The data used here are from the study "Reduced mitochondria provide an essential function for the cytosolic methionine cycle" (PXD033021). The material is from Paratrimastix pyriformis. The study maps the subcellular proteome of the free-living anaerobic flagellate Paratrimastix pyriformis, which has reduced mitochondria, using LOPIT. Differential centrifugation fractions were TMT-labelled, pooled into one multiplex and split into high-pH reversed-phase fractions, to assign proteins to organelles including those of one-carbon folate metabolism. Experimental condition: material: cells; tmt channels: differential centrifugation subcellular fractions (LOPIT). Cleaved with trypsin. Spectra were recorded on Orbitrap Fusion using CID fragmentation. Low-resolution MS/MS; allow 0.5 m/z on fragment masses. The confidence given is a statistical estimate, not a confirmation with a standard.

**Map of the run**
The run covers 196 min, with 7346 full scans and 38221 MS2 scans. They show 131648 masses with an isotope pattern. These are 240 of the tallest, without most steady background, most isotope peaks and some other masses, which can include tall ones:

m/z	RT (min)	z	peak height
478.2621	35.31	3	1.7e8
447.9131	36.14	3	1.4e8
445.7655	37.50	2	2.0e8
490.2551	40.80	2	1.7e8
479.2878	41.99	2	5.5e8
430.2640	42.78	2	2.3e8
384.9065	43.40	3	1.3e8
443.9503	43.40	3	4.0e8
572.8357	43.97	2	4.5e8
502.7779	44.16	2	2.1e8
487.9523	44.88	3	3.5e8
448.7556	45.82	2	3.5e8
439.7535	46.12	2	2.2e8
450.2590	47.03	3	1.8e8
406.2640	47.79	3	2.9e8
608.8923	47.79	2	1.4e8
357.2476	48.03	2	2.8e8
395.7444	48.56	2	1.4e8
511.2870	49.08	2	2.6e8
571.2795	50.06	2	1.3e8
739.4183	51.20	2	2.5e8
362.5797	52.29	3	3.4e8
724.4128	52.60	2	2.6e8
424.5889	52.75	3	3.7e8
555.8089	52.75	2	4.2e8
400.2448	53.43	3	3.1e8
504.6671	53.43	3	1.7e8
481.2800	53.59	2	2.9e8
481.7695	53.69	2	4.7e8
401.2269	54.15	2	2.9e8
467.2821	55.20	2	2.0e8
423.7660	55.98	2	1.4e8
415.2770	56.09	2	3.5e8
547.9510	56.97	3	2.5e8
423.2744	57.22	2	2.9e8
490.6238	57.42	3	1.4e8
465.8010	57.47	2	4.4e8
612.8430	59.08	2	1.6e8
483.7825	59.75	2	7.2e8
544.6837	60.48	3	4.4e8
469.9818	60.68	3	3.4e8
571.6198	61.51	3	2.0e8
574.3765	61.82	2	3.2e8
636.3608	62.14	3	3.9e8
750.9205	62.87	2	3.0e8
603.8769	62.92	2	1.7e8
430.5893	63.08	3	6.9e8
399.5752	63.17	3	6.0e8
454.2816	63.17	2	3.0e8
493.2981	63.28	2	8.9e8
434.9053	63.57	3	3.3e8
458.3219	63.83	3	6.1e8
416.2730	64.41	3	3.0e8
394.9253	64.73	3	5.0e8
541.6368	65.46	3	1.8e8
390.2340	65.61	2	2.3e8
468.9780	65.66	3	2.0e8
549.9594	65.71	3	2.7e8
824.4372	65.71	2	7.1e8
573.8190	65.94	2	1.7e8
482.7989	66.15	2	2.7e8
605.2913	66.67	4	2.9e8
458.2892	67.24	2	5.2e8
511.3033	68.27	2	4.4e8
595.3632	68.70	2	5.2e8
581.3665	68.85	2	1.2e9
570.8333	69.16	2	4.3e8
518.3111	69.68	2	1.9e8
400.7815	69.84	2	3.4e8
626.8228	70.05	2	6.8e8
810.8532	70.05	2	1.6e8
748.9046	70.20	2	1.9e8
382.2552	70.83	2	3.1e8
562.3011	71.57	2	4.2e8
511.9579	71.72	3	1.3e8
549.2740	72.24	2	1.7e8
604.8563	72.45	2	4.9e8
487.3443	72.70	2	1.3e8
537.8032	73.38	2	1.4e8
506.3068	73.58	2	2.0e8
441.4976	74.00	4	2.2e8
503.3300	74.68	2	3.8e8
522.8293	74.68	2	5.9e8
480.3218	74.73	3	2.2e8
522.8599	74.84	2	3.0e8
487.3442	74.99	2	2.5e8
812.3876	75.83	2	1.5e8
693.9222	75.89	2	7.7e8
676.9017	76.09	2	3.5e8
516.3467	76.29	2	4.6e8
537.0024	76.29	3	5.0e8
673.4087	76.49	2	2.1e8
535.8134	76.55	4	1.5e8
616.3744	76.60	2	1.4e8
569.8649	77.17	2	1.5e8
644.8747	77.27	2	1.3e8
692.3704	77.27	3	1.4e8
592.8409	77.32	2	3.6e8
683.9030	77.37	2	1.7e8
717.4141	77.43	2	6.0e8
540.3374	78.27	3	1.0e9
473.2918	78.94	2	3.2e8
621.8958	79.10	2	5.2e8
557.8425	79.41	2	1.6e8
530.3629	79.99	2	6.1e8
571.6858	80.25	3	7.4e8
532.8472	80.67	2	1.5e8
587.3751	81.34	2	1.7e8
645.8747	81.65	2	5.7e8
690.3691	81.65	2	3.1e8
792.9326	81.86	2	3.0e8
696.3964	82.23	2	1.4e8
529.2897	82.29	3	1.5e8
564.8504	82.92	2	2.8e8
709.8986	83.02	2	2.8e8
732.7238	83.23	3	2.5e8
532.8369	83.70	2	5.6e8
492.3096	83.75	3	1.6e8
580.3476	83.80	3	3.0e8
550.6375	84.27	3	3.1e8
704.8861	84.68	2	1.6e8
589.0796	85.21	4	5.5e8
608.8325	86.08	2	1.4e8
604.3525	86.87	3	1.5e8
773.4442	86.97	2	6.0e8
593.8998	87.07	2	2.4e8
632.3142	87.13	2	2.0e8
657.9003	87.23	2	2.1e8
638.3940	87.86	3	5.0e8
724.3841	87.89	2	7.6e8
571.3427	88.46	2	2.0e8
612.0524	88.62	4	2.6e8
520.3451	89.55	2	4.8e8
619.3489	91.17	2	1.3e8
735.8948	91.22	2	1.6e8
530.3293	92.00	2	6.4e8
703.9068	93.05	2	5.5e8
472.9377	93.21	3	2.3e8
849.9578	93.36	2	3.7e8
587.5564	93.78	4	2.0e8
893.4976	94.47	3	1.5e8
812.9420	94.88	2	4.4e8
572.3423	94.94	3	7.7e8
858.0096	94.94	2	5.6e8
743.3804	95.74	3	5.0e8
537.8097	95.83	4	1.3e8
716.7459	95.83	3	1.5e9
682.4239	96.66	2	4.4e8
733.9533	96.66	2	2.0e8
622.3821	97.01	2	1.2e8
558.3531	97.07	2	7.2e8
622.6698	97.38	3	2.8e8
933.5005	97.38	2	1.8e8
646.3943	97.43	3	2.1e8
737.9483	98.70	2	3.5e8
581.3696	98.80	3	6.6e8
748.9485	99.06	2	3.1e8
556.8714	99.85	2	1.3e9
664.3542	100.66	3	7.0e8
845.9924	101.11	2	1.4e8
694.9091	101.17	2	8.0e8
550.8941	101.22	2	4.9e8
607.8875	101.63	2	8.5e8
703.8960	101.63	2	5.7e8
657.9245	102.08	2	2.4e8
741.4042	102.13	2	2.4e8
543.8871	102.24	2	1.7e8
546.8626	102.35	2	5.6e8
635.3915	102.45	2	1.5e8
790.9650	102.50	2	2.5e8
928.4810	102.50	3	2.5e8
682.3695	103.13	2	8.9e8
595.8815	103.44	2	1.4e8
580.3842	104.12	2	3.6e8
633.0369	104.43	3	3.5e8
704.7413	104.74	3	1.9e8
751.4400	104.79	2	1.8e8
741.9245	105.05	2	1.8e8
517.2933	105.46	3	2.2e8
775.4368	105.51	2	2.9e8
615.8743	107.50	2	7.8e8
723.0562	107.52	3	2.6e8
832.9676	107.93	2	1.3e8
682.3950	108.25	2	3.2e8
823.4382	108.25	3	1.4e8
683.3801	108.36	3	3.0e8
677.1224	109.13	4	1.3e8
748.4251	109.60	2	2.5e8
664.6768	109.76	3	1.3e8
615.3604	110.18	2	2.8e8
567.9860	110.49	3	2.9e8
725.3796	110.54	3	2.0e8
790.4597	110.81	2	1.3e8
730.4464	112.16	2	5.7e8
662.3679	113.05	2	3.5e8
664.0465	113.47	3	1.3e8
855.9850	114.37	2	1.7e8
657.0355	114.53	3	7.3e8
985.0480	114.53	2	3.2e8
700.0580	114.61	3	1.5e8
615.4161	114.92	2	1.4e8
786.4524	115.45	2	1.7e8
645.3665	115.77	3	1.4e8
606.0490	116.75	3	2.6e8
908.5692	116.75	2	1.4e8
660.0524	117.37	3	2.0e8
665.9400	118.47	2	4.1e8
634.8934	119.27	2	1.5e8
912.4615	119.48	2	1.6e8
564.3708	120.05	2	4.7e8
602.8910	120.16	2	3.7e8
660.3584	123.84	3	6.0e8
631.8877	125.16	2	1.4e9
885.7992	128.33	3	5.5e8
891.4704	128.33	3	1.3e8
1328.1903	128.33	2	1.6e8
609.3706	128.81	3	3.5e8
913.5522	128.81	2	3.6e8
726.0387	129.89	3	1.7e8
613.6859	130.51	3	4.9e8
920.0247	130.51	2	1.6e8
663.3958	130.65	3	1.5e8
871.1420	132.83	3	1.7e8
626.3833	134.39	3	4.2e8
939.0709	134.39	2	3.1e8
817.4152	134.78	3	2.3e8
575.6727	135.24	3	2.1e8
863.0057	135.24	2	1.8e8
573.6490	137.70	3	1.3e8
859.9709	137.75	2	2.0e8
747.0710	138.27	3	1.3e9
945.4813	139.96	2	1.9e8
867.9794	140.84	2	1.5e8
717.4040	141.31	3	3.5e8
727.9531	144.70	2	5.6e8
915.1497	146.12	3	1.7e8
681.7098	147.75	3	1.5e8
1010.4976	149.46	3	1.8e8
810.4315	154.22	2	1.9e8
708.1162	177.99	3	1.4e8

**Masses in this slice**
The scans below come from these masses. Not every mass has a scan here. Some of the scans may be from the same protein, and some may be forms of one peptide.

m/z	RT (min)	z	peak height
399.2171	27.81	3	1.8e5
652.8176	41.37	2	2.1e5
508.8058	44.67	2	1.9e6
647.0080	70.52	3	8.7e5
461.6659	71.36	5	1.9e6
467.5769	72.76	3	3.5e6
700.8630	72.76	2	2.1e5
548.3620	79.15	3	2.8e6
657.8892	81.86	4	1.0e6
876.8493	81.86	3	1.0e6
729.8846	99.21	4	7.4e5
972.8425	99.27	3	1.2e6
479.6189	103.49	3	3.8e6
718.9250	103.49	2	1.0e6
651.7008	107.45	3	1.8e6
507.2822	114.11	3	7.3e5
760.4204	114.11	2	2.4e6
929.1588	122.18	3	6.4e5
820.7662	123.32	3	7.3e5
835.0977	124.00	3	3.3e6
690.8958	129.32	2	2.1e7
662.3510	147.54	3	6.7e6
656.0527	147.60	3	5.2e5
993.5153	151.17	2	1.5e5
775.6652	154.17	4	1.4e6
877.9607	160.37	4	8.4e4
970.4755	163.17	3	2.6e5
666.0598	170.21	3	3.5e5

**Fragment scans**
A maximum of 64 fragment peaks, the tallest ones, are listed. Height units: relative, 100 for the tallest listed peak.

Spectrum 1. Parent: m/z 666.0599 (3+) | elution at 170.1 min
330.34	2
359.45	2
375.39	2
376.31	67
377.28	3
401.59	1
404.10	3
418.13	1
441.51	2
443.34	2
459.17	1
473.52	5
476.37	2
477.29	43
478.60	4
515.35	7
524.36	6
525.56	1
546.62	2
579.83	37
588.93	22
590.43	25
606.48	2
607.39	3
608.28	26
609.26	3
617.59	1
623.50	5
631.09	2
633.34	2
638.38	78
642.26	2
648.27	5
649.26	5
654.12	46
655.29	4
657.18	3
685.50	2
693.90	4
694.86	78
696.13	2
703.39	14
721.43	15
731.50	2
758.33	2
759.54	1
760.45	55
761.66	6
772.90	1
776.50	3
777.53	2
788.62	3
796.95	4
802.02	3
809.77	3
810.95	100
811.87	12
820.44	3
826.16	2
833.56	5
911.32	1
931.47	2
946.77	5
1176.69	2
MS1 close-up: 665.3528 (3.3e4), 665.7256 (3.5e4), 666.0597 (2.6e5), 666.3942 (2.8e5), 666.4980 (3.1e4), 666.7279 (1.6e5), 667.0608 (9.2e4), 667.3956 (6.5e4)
Sequence: (tmt)-FM(ox)VPLLTEVLMTK(tmt)
Conf.: 99%
Lower-ranked matches: none
Peak assignments: 376.31 y1, 477.29 y2, 579.83 b8-18^2+, 588.93 b8^2+, 590.43 y3-18, 608.28 y3, 609.26 y3 M+1, 623.50 b3, 638.38 b9^2+, 694.86 b10^2+, 703.39 y4-18 or b4-17, 721.43 y4, 760.45 b11^2+, 810.95 b12^2+ or y12^2+, 820.44 y5, 833.56 b5, 946.77 b6, 1176.69 b8

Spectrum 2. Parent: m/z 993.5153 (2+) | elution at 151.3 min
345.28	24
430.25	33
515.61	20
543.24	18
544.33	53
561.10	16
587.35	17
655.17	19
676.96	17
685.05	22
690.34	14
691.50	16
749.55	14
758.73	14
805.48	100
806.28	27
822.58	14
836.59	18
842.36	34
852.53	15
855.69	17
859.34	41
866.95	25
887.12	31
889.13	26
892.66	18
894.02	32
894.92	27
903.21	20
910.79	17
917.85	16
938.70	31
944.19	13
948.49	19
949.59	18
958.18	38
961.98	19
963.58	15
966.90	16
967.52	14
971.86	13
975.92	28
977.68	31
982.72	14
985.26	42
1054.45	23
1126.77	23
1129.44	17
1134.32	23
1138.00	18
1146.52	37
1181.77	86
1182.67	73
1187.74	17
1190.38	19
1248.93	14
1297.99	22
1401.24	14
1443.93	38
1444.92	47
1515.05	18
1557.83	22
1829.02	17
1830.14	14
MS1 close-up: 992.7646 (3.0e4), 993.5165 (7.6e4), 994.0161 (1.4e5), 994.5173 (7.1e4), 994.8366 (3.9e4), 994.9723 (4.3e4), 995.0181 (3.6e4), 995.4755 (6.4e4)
Sequence: (tmt)-EAIFDC(cam)YTGILQ(deam)GLR
Conf.: 30%
Lower-ranked matches: none
Peak assignments: 345.28 y3, 430.25 b2, 543.24 b3, 587.35 y5, 690.34 b4, 805.48 b5, 948.49 b6-17, 1181.77 y10, 1182.67 y10 M+1, 1443.93 y12

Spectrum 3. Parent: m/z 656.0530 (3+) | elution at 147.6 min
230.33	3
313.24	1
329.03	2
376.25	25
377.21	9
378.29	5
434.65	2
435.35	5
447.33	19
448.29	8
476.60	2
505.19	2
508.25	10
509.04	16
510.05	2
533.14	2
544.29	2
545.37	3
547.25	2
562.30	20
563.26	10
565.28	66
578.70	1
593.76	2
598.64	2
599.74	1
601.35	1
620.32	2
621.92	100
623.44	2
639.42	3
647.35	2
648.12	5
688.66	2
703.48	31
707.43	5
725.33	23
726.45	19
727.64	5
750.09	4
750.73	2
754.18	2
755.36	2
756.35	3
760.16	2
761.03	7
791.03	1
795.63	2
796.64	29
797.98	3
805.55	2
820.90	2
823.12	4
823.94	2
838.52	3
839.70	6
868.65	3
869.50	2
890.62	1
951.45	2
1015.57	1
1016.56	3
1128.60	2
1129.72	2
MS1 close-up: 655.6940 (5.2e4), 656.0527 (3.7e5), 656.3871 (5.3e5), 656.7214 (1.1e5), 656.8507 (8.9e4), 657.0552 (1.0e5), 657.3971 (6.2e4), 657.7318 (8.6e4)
Sequence: (tmt)-TNPNVLFLLYDAK(tmt)
Conf.: 99%
Lower-ranked matches: none
Peak assignments: 376.25 y1, 377.21 y1 M+1, 447.33 y2, 508.25 b7^2+, 544.29 y3-18, 545.37 y3-17, 562.30 y3, 563.26 y3 M+1, 565.28 b8^2+, 707.43 y4-18, 725.33 y4, 755.36 b5, 838.52 y5, 951.45 y6, 1015.57 b7, 1128.60 b8, 1129.72 b8 M+1

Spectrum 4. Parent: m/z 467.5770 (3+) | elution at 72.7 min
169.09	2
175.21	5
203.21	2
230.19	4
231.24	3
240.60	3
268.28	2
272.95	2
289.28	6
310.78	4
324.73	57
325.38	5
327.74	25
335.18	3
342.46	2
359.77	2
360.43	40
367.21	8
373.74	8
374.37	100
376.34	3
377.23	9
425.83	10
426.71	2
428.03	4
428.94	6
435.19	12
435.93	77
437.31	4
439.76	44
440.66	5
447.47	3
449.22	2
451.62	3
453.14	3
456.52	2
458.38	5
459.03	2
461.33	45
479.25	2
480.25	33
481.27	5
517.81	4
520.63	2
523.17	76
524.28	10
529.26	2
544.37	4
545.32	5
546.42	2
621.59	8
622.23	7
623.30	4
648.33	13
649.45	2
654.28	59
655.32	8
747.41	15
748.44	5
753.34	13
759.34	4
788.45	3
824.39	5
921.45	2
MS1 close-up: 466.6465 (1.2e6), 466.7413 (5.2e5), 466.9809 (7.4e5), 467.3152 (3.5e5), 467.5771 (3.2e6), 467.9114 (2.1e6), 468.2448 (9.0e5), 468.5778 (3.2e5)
Sequence: (tmt)-HLPAVMGMC(cam)R
Conf.: 99%
Lower-ranked matches: none
Peak assignments: 175.21 y1, 240.60 b2^2+, 324.73 b4^2+, 327.74 y5^2+, 335.18 y2, 367.21 b1, 374.37 b5^2+, 377.23 y6^2+, 439.76 b6^2+, 461.33 y8^2+, 480.25 b2, 481.27 b2 M+1, 517.81 y9^2+, 523.17 y4, 524.28 y4 M+1, 648.33 b4, 649.45 b4 M+1, 654.28 y5, 655.32 y5 M+1, 747.41 b5, 748.44 b5 M+1, 753.34 y6, 824.39 y7, 921.45 y8

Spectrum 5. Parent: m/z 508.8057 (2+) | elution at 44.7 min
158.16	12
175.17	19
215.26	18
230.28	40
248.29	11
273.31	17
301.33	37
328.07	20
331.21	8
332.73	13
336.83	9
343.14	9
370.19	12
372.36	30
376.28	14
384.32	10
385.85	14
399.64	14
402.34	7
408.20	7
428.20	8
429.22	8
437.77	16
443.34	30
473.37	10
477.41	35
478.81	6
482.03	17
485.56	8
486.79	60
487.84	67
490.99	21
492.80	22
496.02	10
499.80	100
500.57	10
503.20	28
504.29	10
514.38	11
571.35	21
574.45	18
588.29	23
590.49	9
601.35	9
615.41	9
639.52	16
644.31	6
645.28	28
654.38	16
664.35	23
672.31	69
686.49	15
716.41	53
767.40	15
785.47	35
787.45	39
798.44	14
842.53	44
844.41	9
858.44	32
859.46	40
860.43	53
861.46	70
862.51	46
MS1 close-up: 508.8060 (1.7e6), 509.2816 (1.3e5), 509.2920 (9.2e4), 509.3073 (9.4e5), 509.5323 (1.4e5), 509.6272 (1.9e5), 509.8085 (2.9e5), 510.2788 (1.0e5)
Sequence: (tmt)-AAAAGTLGR
Conf.: 99%
Lower-ranked matches: none
Peak assignments: 158.16 y1-17, 175.17 y1, 273.31 a1, 301.33 b1, 372.36 b2, 428.20 y4-18, 429.22 y4-17, 443.34 b3, 499.80 parent-18^2+, 503.20 y5, 504.29 y5 M+1, 514.38 b4, 571.35 b5, 574.45 y6, 644.31 a6, 645.28 y7, 654.38 b6-18, 672.31 b6, 716.41 y8, 767.40 b7-18, 785.47 b7, 842.53 b8

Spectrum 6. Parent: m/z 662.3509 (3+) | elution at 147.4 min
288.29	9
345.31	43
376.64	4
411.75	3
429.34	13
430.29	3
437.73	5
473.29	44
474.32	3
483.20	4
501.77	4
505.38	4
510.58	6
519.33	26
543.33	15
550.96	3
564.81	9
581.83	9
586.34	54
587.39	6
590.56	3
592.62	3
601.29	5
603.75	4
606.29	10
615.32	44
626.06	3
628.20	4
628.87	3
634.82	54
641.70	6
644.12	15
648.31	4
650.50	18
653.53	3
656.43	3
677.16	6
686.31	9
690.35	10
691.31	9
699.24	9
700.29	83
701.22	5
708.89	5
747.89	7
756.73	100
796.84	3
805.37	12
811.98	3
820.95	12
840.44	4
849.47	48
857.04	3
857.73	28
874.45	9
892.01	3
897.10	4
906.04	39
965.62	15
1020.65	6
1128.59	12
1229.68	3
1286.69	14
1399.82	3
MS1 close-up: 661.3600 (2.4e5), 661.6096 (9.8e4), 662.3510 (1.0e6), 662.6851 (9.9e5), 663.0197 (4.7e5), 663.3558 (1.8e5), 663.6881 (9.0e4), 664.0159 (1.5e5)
Sequence: (tmt)-EAIFDC(cam)YTGILQGLR
Conf.: 99%
Lower-ranked matches: none
Peak assignments: 288.29 y2, 345.31 y3, 429.34 y8^2+, 473.29 y4, 474.32 y4 M+1, 543.33 b3, 564.81 b7^2+, 581.83 y10-18^2+, 586.34 y5, 587.39 y5 M+1, 606.29 b8-18^2+, 615.32 b8^2+, 634.82 b9-18^2+, 644.12 b9^2+, 648.31 y11^2+, 690.35 b4, 699.24 y6, 700.29 b10^2+, 756.73 y7 or b11^2+, 805.37 b5, 811.98 b12-18^2+, 820.95 b12^2+, 849.47 b13^2+, 857.73 y8, 897.10 b14-18^2+, 906.04 b14^2+, 965.62 b6, 1020.65 y9, 1128.59 b7, 1229.68 b8, 1286.69 b9, 1399.82 b10

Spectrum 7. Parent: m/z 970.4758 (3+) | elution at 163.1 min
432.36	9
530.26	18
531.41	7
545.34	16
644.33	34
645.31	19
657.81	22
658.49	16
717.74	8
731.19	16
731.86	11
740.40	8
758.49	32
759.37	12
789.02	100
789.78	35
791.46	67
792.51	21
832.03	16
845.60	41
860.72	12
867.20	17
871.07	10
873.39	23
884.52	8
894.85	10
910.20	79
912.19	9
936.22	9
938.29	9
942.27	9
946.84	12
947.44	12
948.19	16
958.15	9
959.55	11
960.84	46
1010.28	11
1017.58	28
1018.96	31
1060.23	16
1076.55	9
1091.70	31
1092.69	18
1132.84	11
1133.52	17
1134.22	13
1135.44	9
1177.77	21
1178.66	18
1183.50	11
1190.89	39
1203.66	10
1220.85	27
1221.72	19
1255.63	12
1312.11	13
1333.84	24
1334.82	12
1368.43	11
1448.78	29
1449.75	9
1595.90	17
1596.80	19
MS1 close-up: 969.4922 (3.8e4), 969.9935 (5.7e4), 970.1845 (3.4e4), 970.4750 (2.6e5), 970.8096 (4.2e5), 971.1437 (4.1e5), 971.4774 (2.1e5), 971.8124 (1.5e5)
Sequence: (tmt)-AMIVFPEC(cam)HFDLEMSDIDELIR
Conf.: 99%
Lower-ranked matches: none
Peak assignments: 432.36 b2, 530.26 y4, 531.41 y4 M+1, 545.34 b3, 644.33 b4, 657.81 b9^2+, 740.40 y6-18, 758.49 y6, 759.37 y6 M+1, 789.02 b11^2+, 791.46 b5, 792.51 b5 M+1, 845.60 b12^2+, 867.20 y14^2+, 873.39 y7, 910.20 b13^2+, 946.84 y15^2+, 960.84 y8, 1010.28 b15-18^2+, 1017.58 b7, 1018.96 b15^2+, 1060.23 y17^2+, 1076.55 b16^2+, 1091.70 y9, 1092.69 y9 M+1, 1133.52 y18^2+ or b17^2+, 1177.77 b8, 1178.66 b8 M+1, 1183.50 y19^2+, 1190.89 b18^2+, 1203.66 y10-17, 1220.85 y10, 1221.72 y10 M+1, 1312.11 b20^2+, 1333.84 y11, 1334.82 y11 M+1, 1368.43 b21^2+, 1448.78 y12, 1449.75 y12 M+1, 1595.90 y13, 1596.80 y13 M+1

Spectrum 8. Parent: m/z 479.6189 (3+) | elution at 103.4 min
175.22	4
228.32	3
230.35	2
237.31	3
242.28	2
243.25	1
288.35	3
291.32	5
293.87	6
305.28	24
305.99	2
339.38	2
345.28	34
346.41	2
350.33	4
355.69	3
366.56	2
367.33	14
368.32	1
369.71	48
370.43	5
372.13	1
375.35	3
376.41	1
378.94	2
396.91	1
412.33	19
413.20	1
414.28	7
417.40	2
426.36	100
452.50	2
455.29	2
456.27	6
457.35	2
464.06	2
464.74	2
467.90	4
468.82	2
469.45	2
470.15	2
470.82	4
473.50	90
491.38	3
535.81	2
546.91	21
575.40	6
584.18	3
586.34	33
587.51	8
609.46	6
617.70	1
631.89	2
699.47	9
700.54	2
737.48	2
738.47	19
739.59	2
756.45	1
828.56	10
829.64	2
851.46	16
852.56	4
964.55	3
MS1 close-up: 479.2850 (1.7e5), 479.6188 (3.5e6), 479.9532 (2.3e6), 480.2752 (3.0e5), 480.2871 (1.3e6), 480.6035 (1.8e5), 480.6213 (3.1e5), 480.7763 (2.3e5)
Sequence: (tmt)-HLEELLQGLR
Conf.: 99%
Lower-ranked matches: none
Peak assignments: 175.22 y1, 237.31 y4^2+, 288.35 y2, 293.87 y5^2+, 305.28 b3^2+, 345.28 y3, 350.33 y6^2+, 367.33 b1, 368.32 b1 M+1, 369.71 b4^2+, 426.36 b5^2+, 455.29 y4-18, 456.27 y4-17, 457.35 y4-17 M+1, 535.81 y9^2+, 546.91 b7^2+, 575.40 b8^2+, 586.34 y5, 587.51 y5 M+1, 609.46 b3, 699.47 y6, 700.54 y6 M+1, 738.47 b4, 739.59 b4 M+1, 828.56 y7, 829.64 y7 M+1, 851.46 b5, 852.56 b5 M+1, 964.55 b6

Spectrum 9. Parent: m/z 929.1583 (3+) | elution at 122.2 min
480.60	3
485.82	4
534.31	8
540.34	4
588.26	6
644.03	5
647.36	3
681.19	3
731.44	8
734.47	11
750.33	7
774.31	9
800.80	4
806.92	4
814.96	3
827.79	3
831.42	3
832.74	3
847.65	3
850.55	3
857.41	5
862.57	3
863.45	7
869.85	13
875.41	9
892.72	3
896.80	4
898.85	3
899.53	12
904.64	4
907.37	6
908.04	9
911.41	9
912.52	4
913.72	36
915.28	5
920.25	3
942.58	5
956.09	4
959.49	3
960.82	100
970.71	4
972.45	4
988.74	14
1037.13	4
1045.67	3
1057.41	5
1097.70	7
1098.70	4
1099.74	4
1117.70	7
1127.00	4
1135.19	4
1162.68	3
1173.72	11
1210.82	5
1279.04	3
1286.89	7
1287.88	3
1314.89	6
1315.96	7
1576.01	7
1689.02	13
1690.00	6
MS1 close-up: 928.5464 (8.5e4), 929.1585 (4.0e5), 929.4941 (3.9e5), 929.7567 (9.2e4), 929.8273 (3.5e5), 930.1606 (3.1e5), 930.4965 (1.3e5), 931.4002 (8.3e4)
Sequence: (tmt)-DTAAWTIGQIC(cam)ELHPESIGTK(tmt)
Conf.: 99%
Lower-ranked matches: none
Peak assignments: 534.31 y3, 588.26 b4, 644.03 b10^2+, 647.36 y4, 734.47 y5, 774.31 b5, 806.92 y12^2+, 863.45 y6, 875.41 b6, 899.53 y14^2+, 913.72 b14^2+, 942.58 y7-18, 956.09 y15^2+, 960.82 y7, 988.74 b7, 1045.67 b8, 1097.70 y8, 1098.70 y8 M+1, 1099.74 y17^2+, 1135.19 y18^2+, 1173.72 b9, 1210.82 y9, 1286.89 b10, 1287.88 b10 M+1, 1576.01 b12, 1689.02 b13, 1690.00 b13 M+1

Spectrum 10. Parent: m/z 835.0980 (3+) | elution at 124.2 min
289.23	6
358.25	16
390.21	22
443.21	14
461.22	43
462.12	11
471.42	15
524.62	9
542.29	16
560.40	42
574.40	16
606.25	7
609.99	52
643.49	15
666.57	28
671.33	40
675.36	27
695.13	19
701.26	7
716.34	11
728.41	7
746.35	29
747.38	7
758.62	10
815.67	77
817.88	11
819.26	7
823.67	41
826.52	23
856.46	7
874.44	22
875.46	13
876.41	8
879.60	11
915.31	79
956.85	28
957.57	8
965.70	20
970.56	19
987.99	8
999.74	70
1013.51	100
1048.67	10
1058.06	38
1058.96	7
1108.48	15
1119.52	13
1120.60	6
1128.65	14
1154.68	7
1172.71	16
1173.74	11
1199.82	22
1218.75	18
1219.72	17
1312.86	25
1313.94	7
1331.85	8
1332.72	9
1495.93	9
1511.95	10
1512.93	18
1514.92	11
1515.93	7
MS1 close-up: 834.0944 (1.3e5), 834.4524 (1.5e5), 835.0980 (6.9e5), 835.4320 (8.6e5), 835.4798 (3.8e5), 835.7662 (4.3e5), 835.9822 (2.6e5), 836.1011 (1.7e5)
Sequence: (tmt)-AENTAC(cam)GDAVLGQLQATLATNR
Conf.: 99%
Lower-ranked matches: none
Peak assignments: 289.23 y2, 390.21 y3, 443.21 y4-18, 461.22 y4, 462.12 y4 M+1, 560.40 b9^2+, 574.40 y5, 609.99 b10^2+, 643.49 y12^2+, 666.57 b11^2+, 675.36 y6, 695.13 b12^2+, 716.34 b5, 746.35 y7, 747.38 y7 M+1, 815.67 b14^2+, 856.46 y8-18, 874.44 y8, 875.46 y8 M+1, 879.60 b15^2+, 915.31 b16^2+ or b7-18, 965.70 b17^2+, 970.56 y9-17, 1048.67 b19-18^2+, 1108.48 b20^2+, 1119.52 b9, 1120.60 b9 M+1, 1154.68 y11-18, 1172.71 y11, 1173.74 y11 M+1

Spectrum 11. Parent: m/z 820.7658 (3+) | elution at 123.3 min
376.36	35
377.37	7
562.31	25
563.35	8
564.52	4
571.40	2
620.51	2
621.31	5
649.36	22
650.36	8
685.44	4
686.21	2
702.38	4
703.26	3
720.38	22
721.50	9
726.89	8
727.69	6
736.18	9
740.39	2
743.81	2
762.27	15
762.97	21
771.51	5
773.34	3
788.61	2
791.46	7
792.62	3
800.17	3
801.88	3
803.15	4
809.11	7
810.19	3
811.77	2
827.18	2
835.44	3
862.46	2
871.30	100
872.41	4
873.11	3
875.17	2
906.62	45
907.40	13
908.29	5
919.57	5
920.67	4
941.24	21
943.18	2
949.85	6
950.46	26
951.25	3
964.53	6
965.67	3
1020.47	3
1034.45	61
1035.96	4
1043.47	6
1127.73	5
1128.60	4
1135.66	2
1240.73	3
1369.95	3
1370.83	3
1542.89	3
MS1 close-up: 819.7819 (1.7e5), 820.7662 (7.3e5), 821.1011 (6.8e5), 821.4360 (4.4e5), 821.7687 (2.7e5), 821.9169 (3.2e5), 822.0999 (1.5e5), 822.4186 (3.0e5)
Sequence: (tmt)-ETNNLYYLETAQAASWK(tmt)
Conf.: 99%
Lower-ranked matches: none
Peak assignments: 376.36 y1, 377.37 y1 M+1, 562.31 y2, 563.35 y2 M+1, 649.36 y3, 650.36 y3 M+1, 685.44 b9^2+, 702.38 y4-18, 720.38 y4, 721.50 y4 M+1, 726.89 b10-18^2+, 736.18 b10^2+, 762.27 b11-18^2+, 771.51 b11^2+, 791.46 y5, 792.62 y5 M+1, 835.44 b12^2+, 871.30 b13^2+, 906.62 b14^2+, 919.57 y6, 941.24 b15-18^2+, 950.46 b15^2+, 964.53 b6, 965.67 b6 M+1, 1034.45 b16-18^2+, 1240.73 b8

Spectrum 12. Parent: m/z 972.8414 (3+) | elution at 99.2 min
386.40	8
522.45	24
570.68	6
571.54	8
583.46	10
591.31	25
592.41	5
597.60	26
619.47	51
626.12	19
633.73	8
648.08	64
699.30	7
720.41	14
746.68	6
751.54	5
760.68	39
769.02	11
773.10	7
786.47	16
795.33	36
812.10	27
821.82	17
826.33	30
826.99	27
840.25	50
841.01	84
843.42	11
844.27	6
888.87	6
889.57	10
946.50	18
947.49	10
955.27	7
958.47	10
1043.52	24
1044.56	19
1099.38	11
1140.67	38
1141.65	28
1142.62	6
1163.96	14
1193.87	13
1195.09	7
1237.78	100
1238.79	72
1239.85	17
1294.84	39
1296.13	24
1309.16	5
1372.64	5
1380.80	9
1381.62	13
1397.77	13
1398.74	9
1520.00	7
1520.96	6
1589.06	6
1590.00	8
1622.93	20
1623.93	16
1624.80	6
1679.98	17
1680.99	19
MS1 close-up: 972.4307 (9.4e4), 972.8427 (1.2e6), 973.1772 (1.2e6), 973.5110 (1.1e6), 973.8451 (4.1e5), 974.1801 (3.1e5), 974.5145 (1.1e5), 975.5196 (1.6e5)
Sequence: (tmt)-AAGK(tmt)PFYTPQC(cam)PPPPEEPFATR
Conf.: 90%
Lower-ranked matches: none
Peak assignments: 522.45 y9^2+, 591.31 y5, 592.41 y5 M+1, 597.60 b7^2+, 619.47 y11^2+, 648.08 b8^2+, 699.30 y12^2+, 720.41 y6, 760.68 b10^2+, 786.47 b4, 812.10 y14^2+, 840.25 b11^2+, 888.87 b12^2+, 946.50 y8, 947.49 y8 M+1, 1043.52 y9, 1044.56 y9 M+1, 1099.38 b16^2+, 1140.67 y10, 1141.65 y10 M+1, 1163.96 b17^2+, 1193.87 b7, 1237.78 y11, 1238.79 y11 M+1, 1294.84 b8, 1380.80 y12-17, 1397.77 y12, 1398.74 y12 M+1, 1520.00 b10, 1520.96 b10 M+1, 1622.93 y14, 1623.93 y14 M+1, 1679.98 b11, 1680.99 b11 M+1

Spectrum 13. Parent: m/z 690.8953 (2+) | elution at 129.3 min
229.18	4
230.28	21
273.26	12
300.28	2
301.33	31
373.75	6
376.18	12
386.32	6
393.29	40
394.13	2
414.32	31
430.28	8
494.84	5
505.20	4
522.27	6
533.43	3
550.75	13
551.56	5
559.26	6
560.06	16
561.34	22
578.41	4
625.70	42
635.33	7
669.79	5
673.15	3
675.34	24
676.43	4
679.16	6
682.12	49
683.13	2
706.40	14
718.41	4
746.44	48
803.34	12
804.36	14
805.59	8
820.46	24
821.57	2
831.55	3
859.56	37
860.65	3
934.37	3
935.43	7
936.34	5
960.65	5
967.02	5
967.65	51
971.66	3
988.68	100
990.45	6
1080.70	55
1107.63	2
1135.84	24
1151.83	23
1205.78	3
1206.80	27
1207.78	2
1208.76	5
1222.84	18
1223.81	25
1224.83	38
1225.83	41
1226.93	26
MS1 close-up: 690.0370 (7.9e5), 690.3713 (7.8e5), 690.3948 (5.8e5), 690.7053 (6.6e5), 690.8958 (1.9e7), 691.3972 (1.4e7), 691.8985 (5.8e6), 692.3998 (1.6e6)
Sequence: (tmt)-ALFNALEFAR
Conf.: 99%
Lower-ranked matches: none
Peak assignments: 229.18 y2-17, 273.26 a1, 301.33 b1, 376.18 y3-17, 386.32 a2, 393.29 y3, 394.13 y3 M+1, 414.32 b2, 505.20 y4-17, 522.27 y4, 533.43 a3, 561.34 b3, 635.33 y5, 675.34 b4, 676.43 b4 M+1, 682.12 parent-18^2+, 706.40 y6, 718.41 a5, 746.44 b5, 803.34 y7-17, 820.46 y7, 821.57 y7 M+1, 831.55 a6, 859.56 b6, 860.65 b6 M+1, 960.65 a7, 967.65 y8, 971.66 b7-17, 988.68 b7, 1080.70 y9, 1107.63 a8, 1135.84 b8, 1206.80 b9, 1207.78 b9 M+1

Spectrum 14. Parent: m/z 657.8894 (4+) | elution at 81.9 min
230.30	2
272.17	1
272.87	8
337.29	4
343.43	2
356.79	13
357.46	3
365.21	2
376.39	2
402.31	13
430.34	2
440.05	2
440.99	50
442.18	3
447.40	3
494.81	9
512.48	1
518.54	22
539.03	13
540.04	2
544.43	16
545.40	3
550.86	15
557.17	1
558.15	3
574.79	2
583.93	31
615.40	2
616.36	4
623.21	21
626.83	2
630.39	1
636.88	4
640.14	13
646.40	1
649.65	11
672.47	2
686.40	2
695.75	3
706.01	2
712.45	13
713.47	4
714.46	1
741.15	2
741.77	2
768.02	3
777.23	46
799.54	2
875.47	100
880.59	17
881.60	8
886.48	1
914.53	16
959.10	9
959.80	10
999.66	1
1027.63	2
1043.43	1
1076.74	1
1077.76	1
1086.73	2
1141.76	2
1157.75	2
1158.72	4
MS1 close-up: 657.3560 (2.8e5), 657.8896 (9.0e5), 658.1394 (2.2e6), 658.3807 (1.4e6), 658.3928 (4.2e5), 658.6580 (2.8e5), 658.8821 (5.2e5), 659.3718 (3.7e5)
Sequence: (tmt)-DK(tmt)APAATPAEAAPVPAPAPAK(tmt)
Conf.: 99%
Lower-ranked matches: none
Peak assignments: 272.87 y3^2+, 356.79 y5^2+, 440.99 y7^2+, 447.40 y2, 539.03 y9^2+, 544.43 y3, 545.40 y3 M+1, 706.01 b10^2+, 712.45 y5, 713.47 y5 M+1, 741.77 b11^2+, 768.02 b12-18^2+, 777.23 b12^2+, 875.47 b14^2+, 880.59 y7, 881.60 y7 M+1, 914.53 b15-18^2+, 959.10 b16^2+

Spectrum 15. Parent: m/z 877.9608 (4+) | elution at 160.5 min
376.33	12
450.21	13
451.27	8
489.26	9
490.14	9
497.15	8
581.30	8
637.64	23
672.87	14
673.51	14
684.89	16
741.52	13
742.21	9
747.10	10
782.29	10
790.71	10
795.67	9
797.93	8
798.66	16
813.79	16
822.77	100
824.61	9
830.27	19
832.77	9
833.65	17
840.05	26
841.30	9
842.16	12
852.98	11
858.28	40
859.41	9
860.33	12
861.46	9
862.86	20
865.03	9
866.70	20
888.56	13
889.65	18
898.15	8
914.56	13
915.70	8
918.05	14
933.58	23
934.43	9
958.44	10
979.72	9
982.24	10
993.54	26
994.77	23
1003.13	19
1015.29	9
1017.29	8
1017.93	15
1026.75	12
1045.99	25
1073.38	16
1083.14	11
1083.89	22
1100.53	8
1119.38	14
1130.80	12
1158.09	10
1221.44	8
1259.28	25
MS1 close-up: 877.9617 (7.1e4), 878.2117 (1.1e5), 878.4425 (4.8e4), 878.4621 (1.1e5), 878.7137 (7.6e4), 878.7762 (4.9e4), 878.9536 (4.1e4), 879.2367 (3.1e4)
Sequence: (tmt)-SAEQANYPMFLLSLAGELANN(deam)EK(tmt)PSQAR
Conf.: 40%
Lower-ranked matches: (tmt)-SAEQANYPMFLLSLAGELAN(deam)NEK(tmt)PSQAR - 25%; (tmt)-SAEQANYPMFLLSLAGELANNEK(tmt)PSQ(deam)AR - 15%
Same sequence; the site is what is uncertain.
Peak assignments (top candidate): 489.26 a3, 497.15 b7^2+, 797.93 b12^2+, 822.77 y13^2+, 830.27 b6, 858.28 y14^2+, 898.15 b14^2+, 914.56 y15^2+, 933.58 b15^2+, 993.54 b7, 1026.75 b17^2+, 1083.14 b18^2+, 1221.44 b9

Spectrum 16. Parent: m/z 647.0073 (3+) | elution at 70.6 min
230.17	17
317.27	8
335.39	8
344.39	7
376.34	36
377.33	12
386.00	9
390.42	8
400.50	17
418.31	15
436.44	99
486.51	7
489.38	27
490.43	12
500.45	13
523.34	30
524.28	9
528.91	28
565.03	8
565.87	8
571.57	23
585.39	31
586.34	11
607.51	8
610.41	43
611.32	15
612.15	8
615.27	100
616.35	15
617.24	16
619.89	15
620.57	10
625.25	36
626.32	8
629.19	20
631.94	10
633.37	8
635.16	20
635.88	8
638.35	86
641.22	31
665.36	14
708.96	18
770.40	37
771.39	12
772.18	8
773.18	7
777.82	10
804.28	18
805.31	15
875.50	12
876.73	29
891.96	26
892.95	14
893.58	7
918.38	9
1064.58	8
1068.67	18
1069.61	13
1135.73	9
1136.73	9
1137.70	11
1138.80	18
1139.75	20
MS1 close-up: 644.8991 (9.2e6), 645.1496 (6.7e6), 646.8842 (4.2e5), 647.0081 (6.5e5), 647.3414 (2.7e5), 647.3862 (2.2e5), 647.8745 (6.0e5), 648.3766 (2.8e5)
Sequence: (tmt)-RPGESDGAGLC(cam)SFK(tmt)
Conf.: 90%
Lower-ranked matches: none
Peak assignments: 335.39 b4^2+, 376.34 y1, 377.33 y1 M+1, 436.44 b6^2+, 500.45 b8^2+, 523.34 y2, 524.28 y2 M+1, 528.91 b9^2+, 585.39 b10^2+, 610.41 y3, 611.32 y3 M+1, 635.88 y10^2+, 641.22 parent-18^3+, 665.36 b11^2+, 708.96 b12^2+, 770.40 y4, 771.39 y4 M+1, 1068.67 y8, 1069.61 y8 M+1

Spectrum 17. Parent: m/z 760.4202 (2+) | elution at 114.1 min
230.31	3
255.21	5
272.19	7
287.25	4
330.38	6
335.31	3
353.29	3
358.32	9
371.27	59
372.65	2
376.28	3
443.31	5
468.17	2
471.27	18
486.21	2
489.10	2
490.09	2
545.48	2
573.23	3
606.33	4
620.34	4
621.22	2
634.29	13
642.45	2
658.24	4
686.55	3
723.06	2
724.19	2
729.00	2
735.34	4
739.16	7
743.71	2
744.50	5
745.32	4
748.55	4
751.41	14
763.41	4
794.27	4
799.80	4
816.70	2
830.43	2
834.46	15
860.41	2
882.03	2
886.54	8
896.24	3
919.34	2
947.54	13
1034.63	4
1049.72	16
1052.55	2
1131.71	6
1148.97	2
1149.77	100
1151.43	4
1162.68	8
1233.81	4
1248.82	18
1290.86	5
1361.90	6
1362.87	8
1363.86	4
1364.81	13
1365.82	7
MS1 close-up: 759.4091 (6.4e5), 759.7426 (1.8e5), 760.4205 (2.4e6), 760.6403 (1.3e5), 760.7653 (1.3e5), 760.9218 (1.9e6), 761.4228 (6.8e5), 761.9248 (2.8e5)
Sequence: (tmt)-GALYEALSDVPR
Conf.: 99%
Lower-ranked matches: none
Peak assignments: 255.21 y2-17, 272.19 y2, 287.25 b1, 330.38 a2, 353.29 y3-18, 358.32 b2, 371.27 y3, 443.31 a3, 471.27 b3, 486.21 y4, 606.33 a4, 634.29 b4, 686.55 y6, 751.41 parent-18^2+, 763.41 b5, 834.46 b6, 886.54 y8, 947.54 b7, 1034.63 b8, 1049.72 y9, 1131.71 b9-18, 1149.77 b9, 1162.68 y10, 1233.81 y11, 1248.82 b10

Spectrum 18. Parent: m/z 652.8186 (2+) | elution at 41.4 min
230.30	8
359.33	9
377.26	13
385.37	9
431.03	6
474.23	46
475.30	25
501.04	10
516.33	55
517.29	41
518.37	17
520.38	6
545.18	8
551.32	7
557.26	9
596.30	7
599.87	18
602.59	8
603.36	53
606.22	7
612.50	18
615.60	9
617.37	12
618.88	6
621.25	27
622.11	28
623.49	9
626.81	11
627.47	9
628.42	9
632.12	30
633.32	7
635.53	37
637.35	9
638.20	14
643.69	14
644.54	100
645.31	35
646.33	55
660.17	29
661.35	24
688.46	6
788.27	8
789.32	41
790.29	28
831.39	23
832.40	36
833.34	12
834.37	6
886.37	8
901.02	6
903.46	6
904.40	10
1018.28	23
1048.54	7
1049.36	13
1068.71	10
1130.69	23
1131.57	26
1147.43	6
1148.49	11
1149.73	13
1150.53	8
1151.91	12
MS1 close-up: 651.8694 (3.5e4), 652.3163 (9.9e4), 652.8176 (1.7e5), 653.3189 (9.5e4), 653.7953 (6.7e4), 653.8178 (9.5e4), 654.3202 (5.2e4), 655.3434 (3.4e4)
Sequence: (tmt)-EDADENNLR
Conf.: 99%
Lower-ranked matches: none
Peak assignments: 359.33 b1, 474.23 b2, 516.33 y4, 545.18 b3, 643.69 parent-18^2+, 645.31 y5, 660.17 b4, 789.32 b5, 831.39 y7, 886.37 b6-17, 903.46 b6

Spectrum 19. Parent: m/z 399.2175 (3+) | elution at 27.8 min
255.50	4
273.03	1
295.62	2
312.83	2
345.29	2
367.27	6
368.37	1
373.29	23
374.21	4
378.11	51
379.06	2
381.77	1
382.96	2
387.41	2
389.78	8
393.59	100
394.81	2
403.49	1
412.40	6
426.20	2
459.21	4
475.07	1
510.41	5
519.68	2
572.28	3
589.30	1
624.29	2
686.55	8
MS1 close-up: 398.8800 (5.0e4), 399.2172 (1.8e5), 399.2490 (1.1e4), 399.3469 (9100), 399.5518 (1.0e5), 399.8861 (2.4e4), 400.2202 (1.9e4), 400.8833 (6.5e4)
Sequence: (tmt)-DNINHPTR
Conf.: 99%
Lower-ranked matches: none
Peak assignments: 345.29 b1, 373.29 y3, 374.21 y3 M+1, 393.59 parent-18^3+, 412.40 b5^2+, 426.20 y7^2+, 459.21 b2, 510.41 y4, 572.28 b3, 686.55 b4

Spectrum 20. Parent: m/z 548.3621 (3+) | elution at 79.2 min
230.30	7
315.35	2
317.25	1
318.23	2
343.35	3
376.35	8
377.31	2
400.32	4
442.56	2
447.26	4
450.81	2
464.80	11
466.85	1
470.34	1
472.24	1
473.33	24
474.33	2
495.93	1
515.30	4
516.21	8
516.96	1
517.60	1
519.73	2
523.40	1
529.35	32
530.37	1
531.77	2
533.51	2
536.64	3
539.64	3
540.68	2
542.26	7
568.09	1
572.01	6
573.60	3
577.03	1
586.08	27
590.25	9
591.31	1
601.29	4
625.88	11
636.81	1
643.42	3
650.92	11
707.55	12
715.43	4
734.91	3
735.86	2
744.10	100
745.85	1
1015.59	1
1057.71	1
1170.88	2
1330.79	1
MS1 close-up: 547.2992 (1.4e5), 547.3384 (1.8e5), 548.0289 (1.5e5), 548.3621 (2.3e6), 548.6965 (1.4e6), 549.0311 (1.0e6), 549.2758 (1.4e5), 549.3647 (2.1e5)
Sequence: (tmt)-IVK(tmt)EELPK(tmt)
Conf.: 99%
Lower-ranked matches: none
Peak assignments: 343.35 b1, 376.35 y1, 377.31 y1 M+1, 400.32 b3^2+, 464.80 b4^2+, 473.33 y2, 474.33 y2 M+1, 529.35 b5^2+, 586.08 b6^2+, 601.29 y6^2+, 625.88 b7-17^2+ or b7-18^2+, 650.92 y7^2+, 715.43 y4, 1057.71 b5, 1170.88 b6

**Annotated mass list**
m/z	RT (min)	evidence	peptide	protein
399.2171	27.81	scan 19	(tmt)-DNINHPTR	Importin subunit beta-1 (A0ABQ8USY4)
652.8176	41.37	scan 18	(tmt)-EDADENNLR	Importin subunit beta-1 (A0ABQ8USY4)
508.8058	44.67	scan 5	(tmt)-AAAAGTLGR	Leucine-rich repeat-containing protein 16 (A0ABQ8UF81)
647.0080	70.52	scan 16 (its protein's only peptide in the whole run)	(tmt)-RPGESDGAGLC(cam)SFK(tmt)	Zinc finger Sec23/Sec24-type domain-containing protein (A0ABQ8UBK7) (rests on one peptide)
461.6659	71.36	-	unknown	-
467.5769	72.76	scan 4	(tmt)-HLPAVMGMC(cam)R	Importin subunit beta-1 (A0ABQ8USY4)
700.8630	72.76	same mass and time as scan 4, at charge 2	(tmt)-HLPAVMGMC(cam)R	Importin subunit beta-1 (A0ABQ8USY4)
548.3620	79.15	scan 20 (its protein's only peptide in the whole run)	(tmt)-IVK(tmt)EELPK(tmt)	Glutathione S-transferase 1 (A0ABQ8UQQ1) (rests on one peptide)
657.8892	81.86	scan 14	(tmt)-DK(tmt)APAATPAEAAPVPAPAPAK(tmt)	Leucine-rich repeat-containing protein 16 (A0ABQ8UF81)
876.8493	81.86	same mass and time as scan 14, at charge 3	(tmt)-DK(tmt)APAATPAEAAPVPAPAPAK(tmt)	Leucine-rich repeat-containing protein 16 (A0ABQ8UF81)
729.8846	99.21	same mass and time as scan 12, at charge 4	(tmt)-AAGK(tmt)PFYTPQC(cam)PPPPEEPFATR	Leucine-rich repeat-containing protein 16 (A0ABQ8UF81)
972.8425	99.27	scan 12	(tmt)-AAGK(tmt)PFYTPQC(cam)PPPPEEPFATR	Leucine-rich repeat-containing protein 16 (A0ABQ8UF81)
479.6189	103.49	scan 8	(tmt)-HLEELLQGLR	Leucine-rich repeat-containing protein 16 (A0ABQ8UF81)
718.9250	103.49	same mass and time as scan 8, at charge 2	(tmt)-HLEELLQGLR	Leucine-rich repeat-containing protein 16 (A0ABQ8UF81)
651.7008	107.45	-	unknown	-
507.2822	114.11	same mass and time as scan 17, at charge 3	(tmt)-GALYEALSDVPR	Importin subunit beta-1 (A0ABQ8USY4)
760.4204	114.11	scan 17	(tmt)-GALYEALSDVPR	Importin subunit beta-1 (A0ABQ8USY4)
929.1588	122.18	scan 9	(tmt)-DTAAWTIGQIC(cam)ELHPESIGTK(tmt)	Importin subunit beta-1 (A0ABQ8USY4)
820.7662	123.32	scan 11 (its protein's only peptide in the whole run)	(tmt)-ETNNLYYLETAQAASWK(tmt)	Uncharacterized protein (A0ABQ8UJP6) (rests on one peptide)
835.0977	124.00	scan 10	(tmt)-AENTAC(cam)GDAVLGQLQATLATNR	Leucine-rich repeat-containing protein 16 (A0ABQ8UF81)
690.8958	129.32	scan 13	(tmt)-ALFNALEFAR	Importin subunit beta-1 (A0ABQ8USY4)
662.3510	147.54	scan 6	(tmt)-EAIFDC(cam)YTGILQGLR	Importin subunit beta-1 (A0ABQ8USY4)
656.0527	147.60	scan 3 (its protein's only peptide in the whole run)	(tmt)-TNPNVLFLLYDAK(tmt)	General stress protein FMN-binding split barrel domain-containing protein (A0ABQ8UKS6) (rests on one peptide)
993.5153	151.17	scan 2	(tmt)-EAIFDC(cam)YTGILQ(deam)GLR (only a guess)	Importin subunit beta-1 (A0ABQ8USY4), if the peptide is right
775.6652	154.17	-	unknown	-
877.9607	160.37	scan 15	(tmt)-SAEQANYPMFLLSLAGELANN(deam)EK(tmt)PSQAR (site uncertain)	Importin subunit beta-1 (A0ABQ8USY4)
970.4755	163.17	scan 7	(tmt)-AMIVFPEC(cam)HFDLEMSDIDELIR	Leucine-rich repeat-containing protein 16 (A0ABQ8UF81)
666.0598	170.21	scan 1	(tmt)-FM(ox)VPLLTEVLMTK(tmt)	Importin subunit beta-1 (A0ABQ8USY4)

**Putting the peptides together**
- Scans 1, 4, 6, 9, 13, 15, 17, 18 and 19: 9 peptides of Importin subunit beta-1 (PAPYR_1451, A0ABQ8USY4). These scans cover residues 26-53, 195-204, 322-334, 374-381, 428-448, 454-465, 512-520, 721-730 and 753-767 of its 856 residues. Scan 2 may belong here too.
- Scans 5, 7, 8, 10, 12 and 14: 6 peptides of Leucine-rich repeat-containing protein 16 (PAPYR_6474, A0ABQ8UF81). These scans cover residues 83-104, 210-231, 477-486, 660-681, 786-806 and 892-900 of its 1009 residues.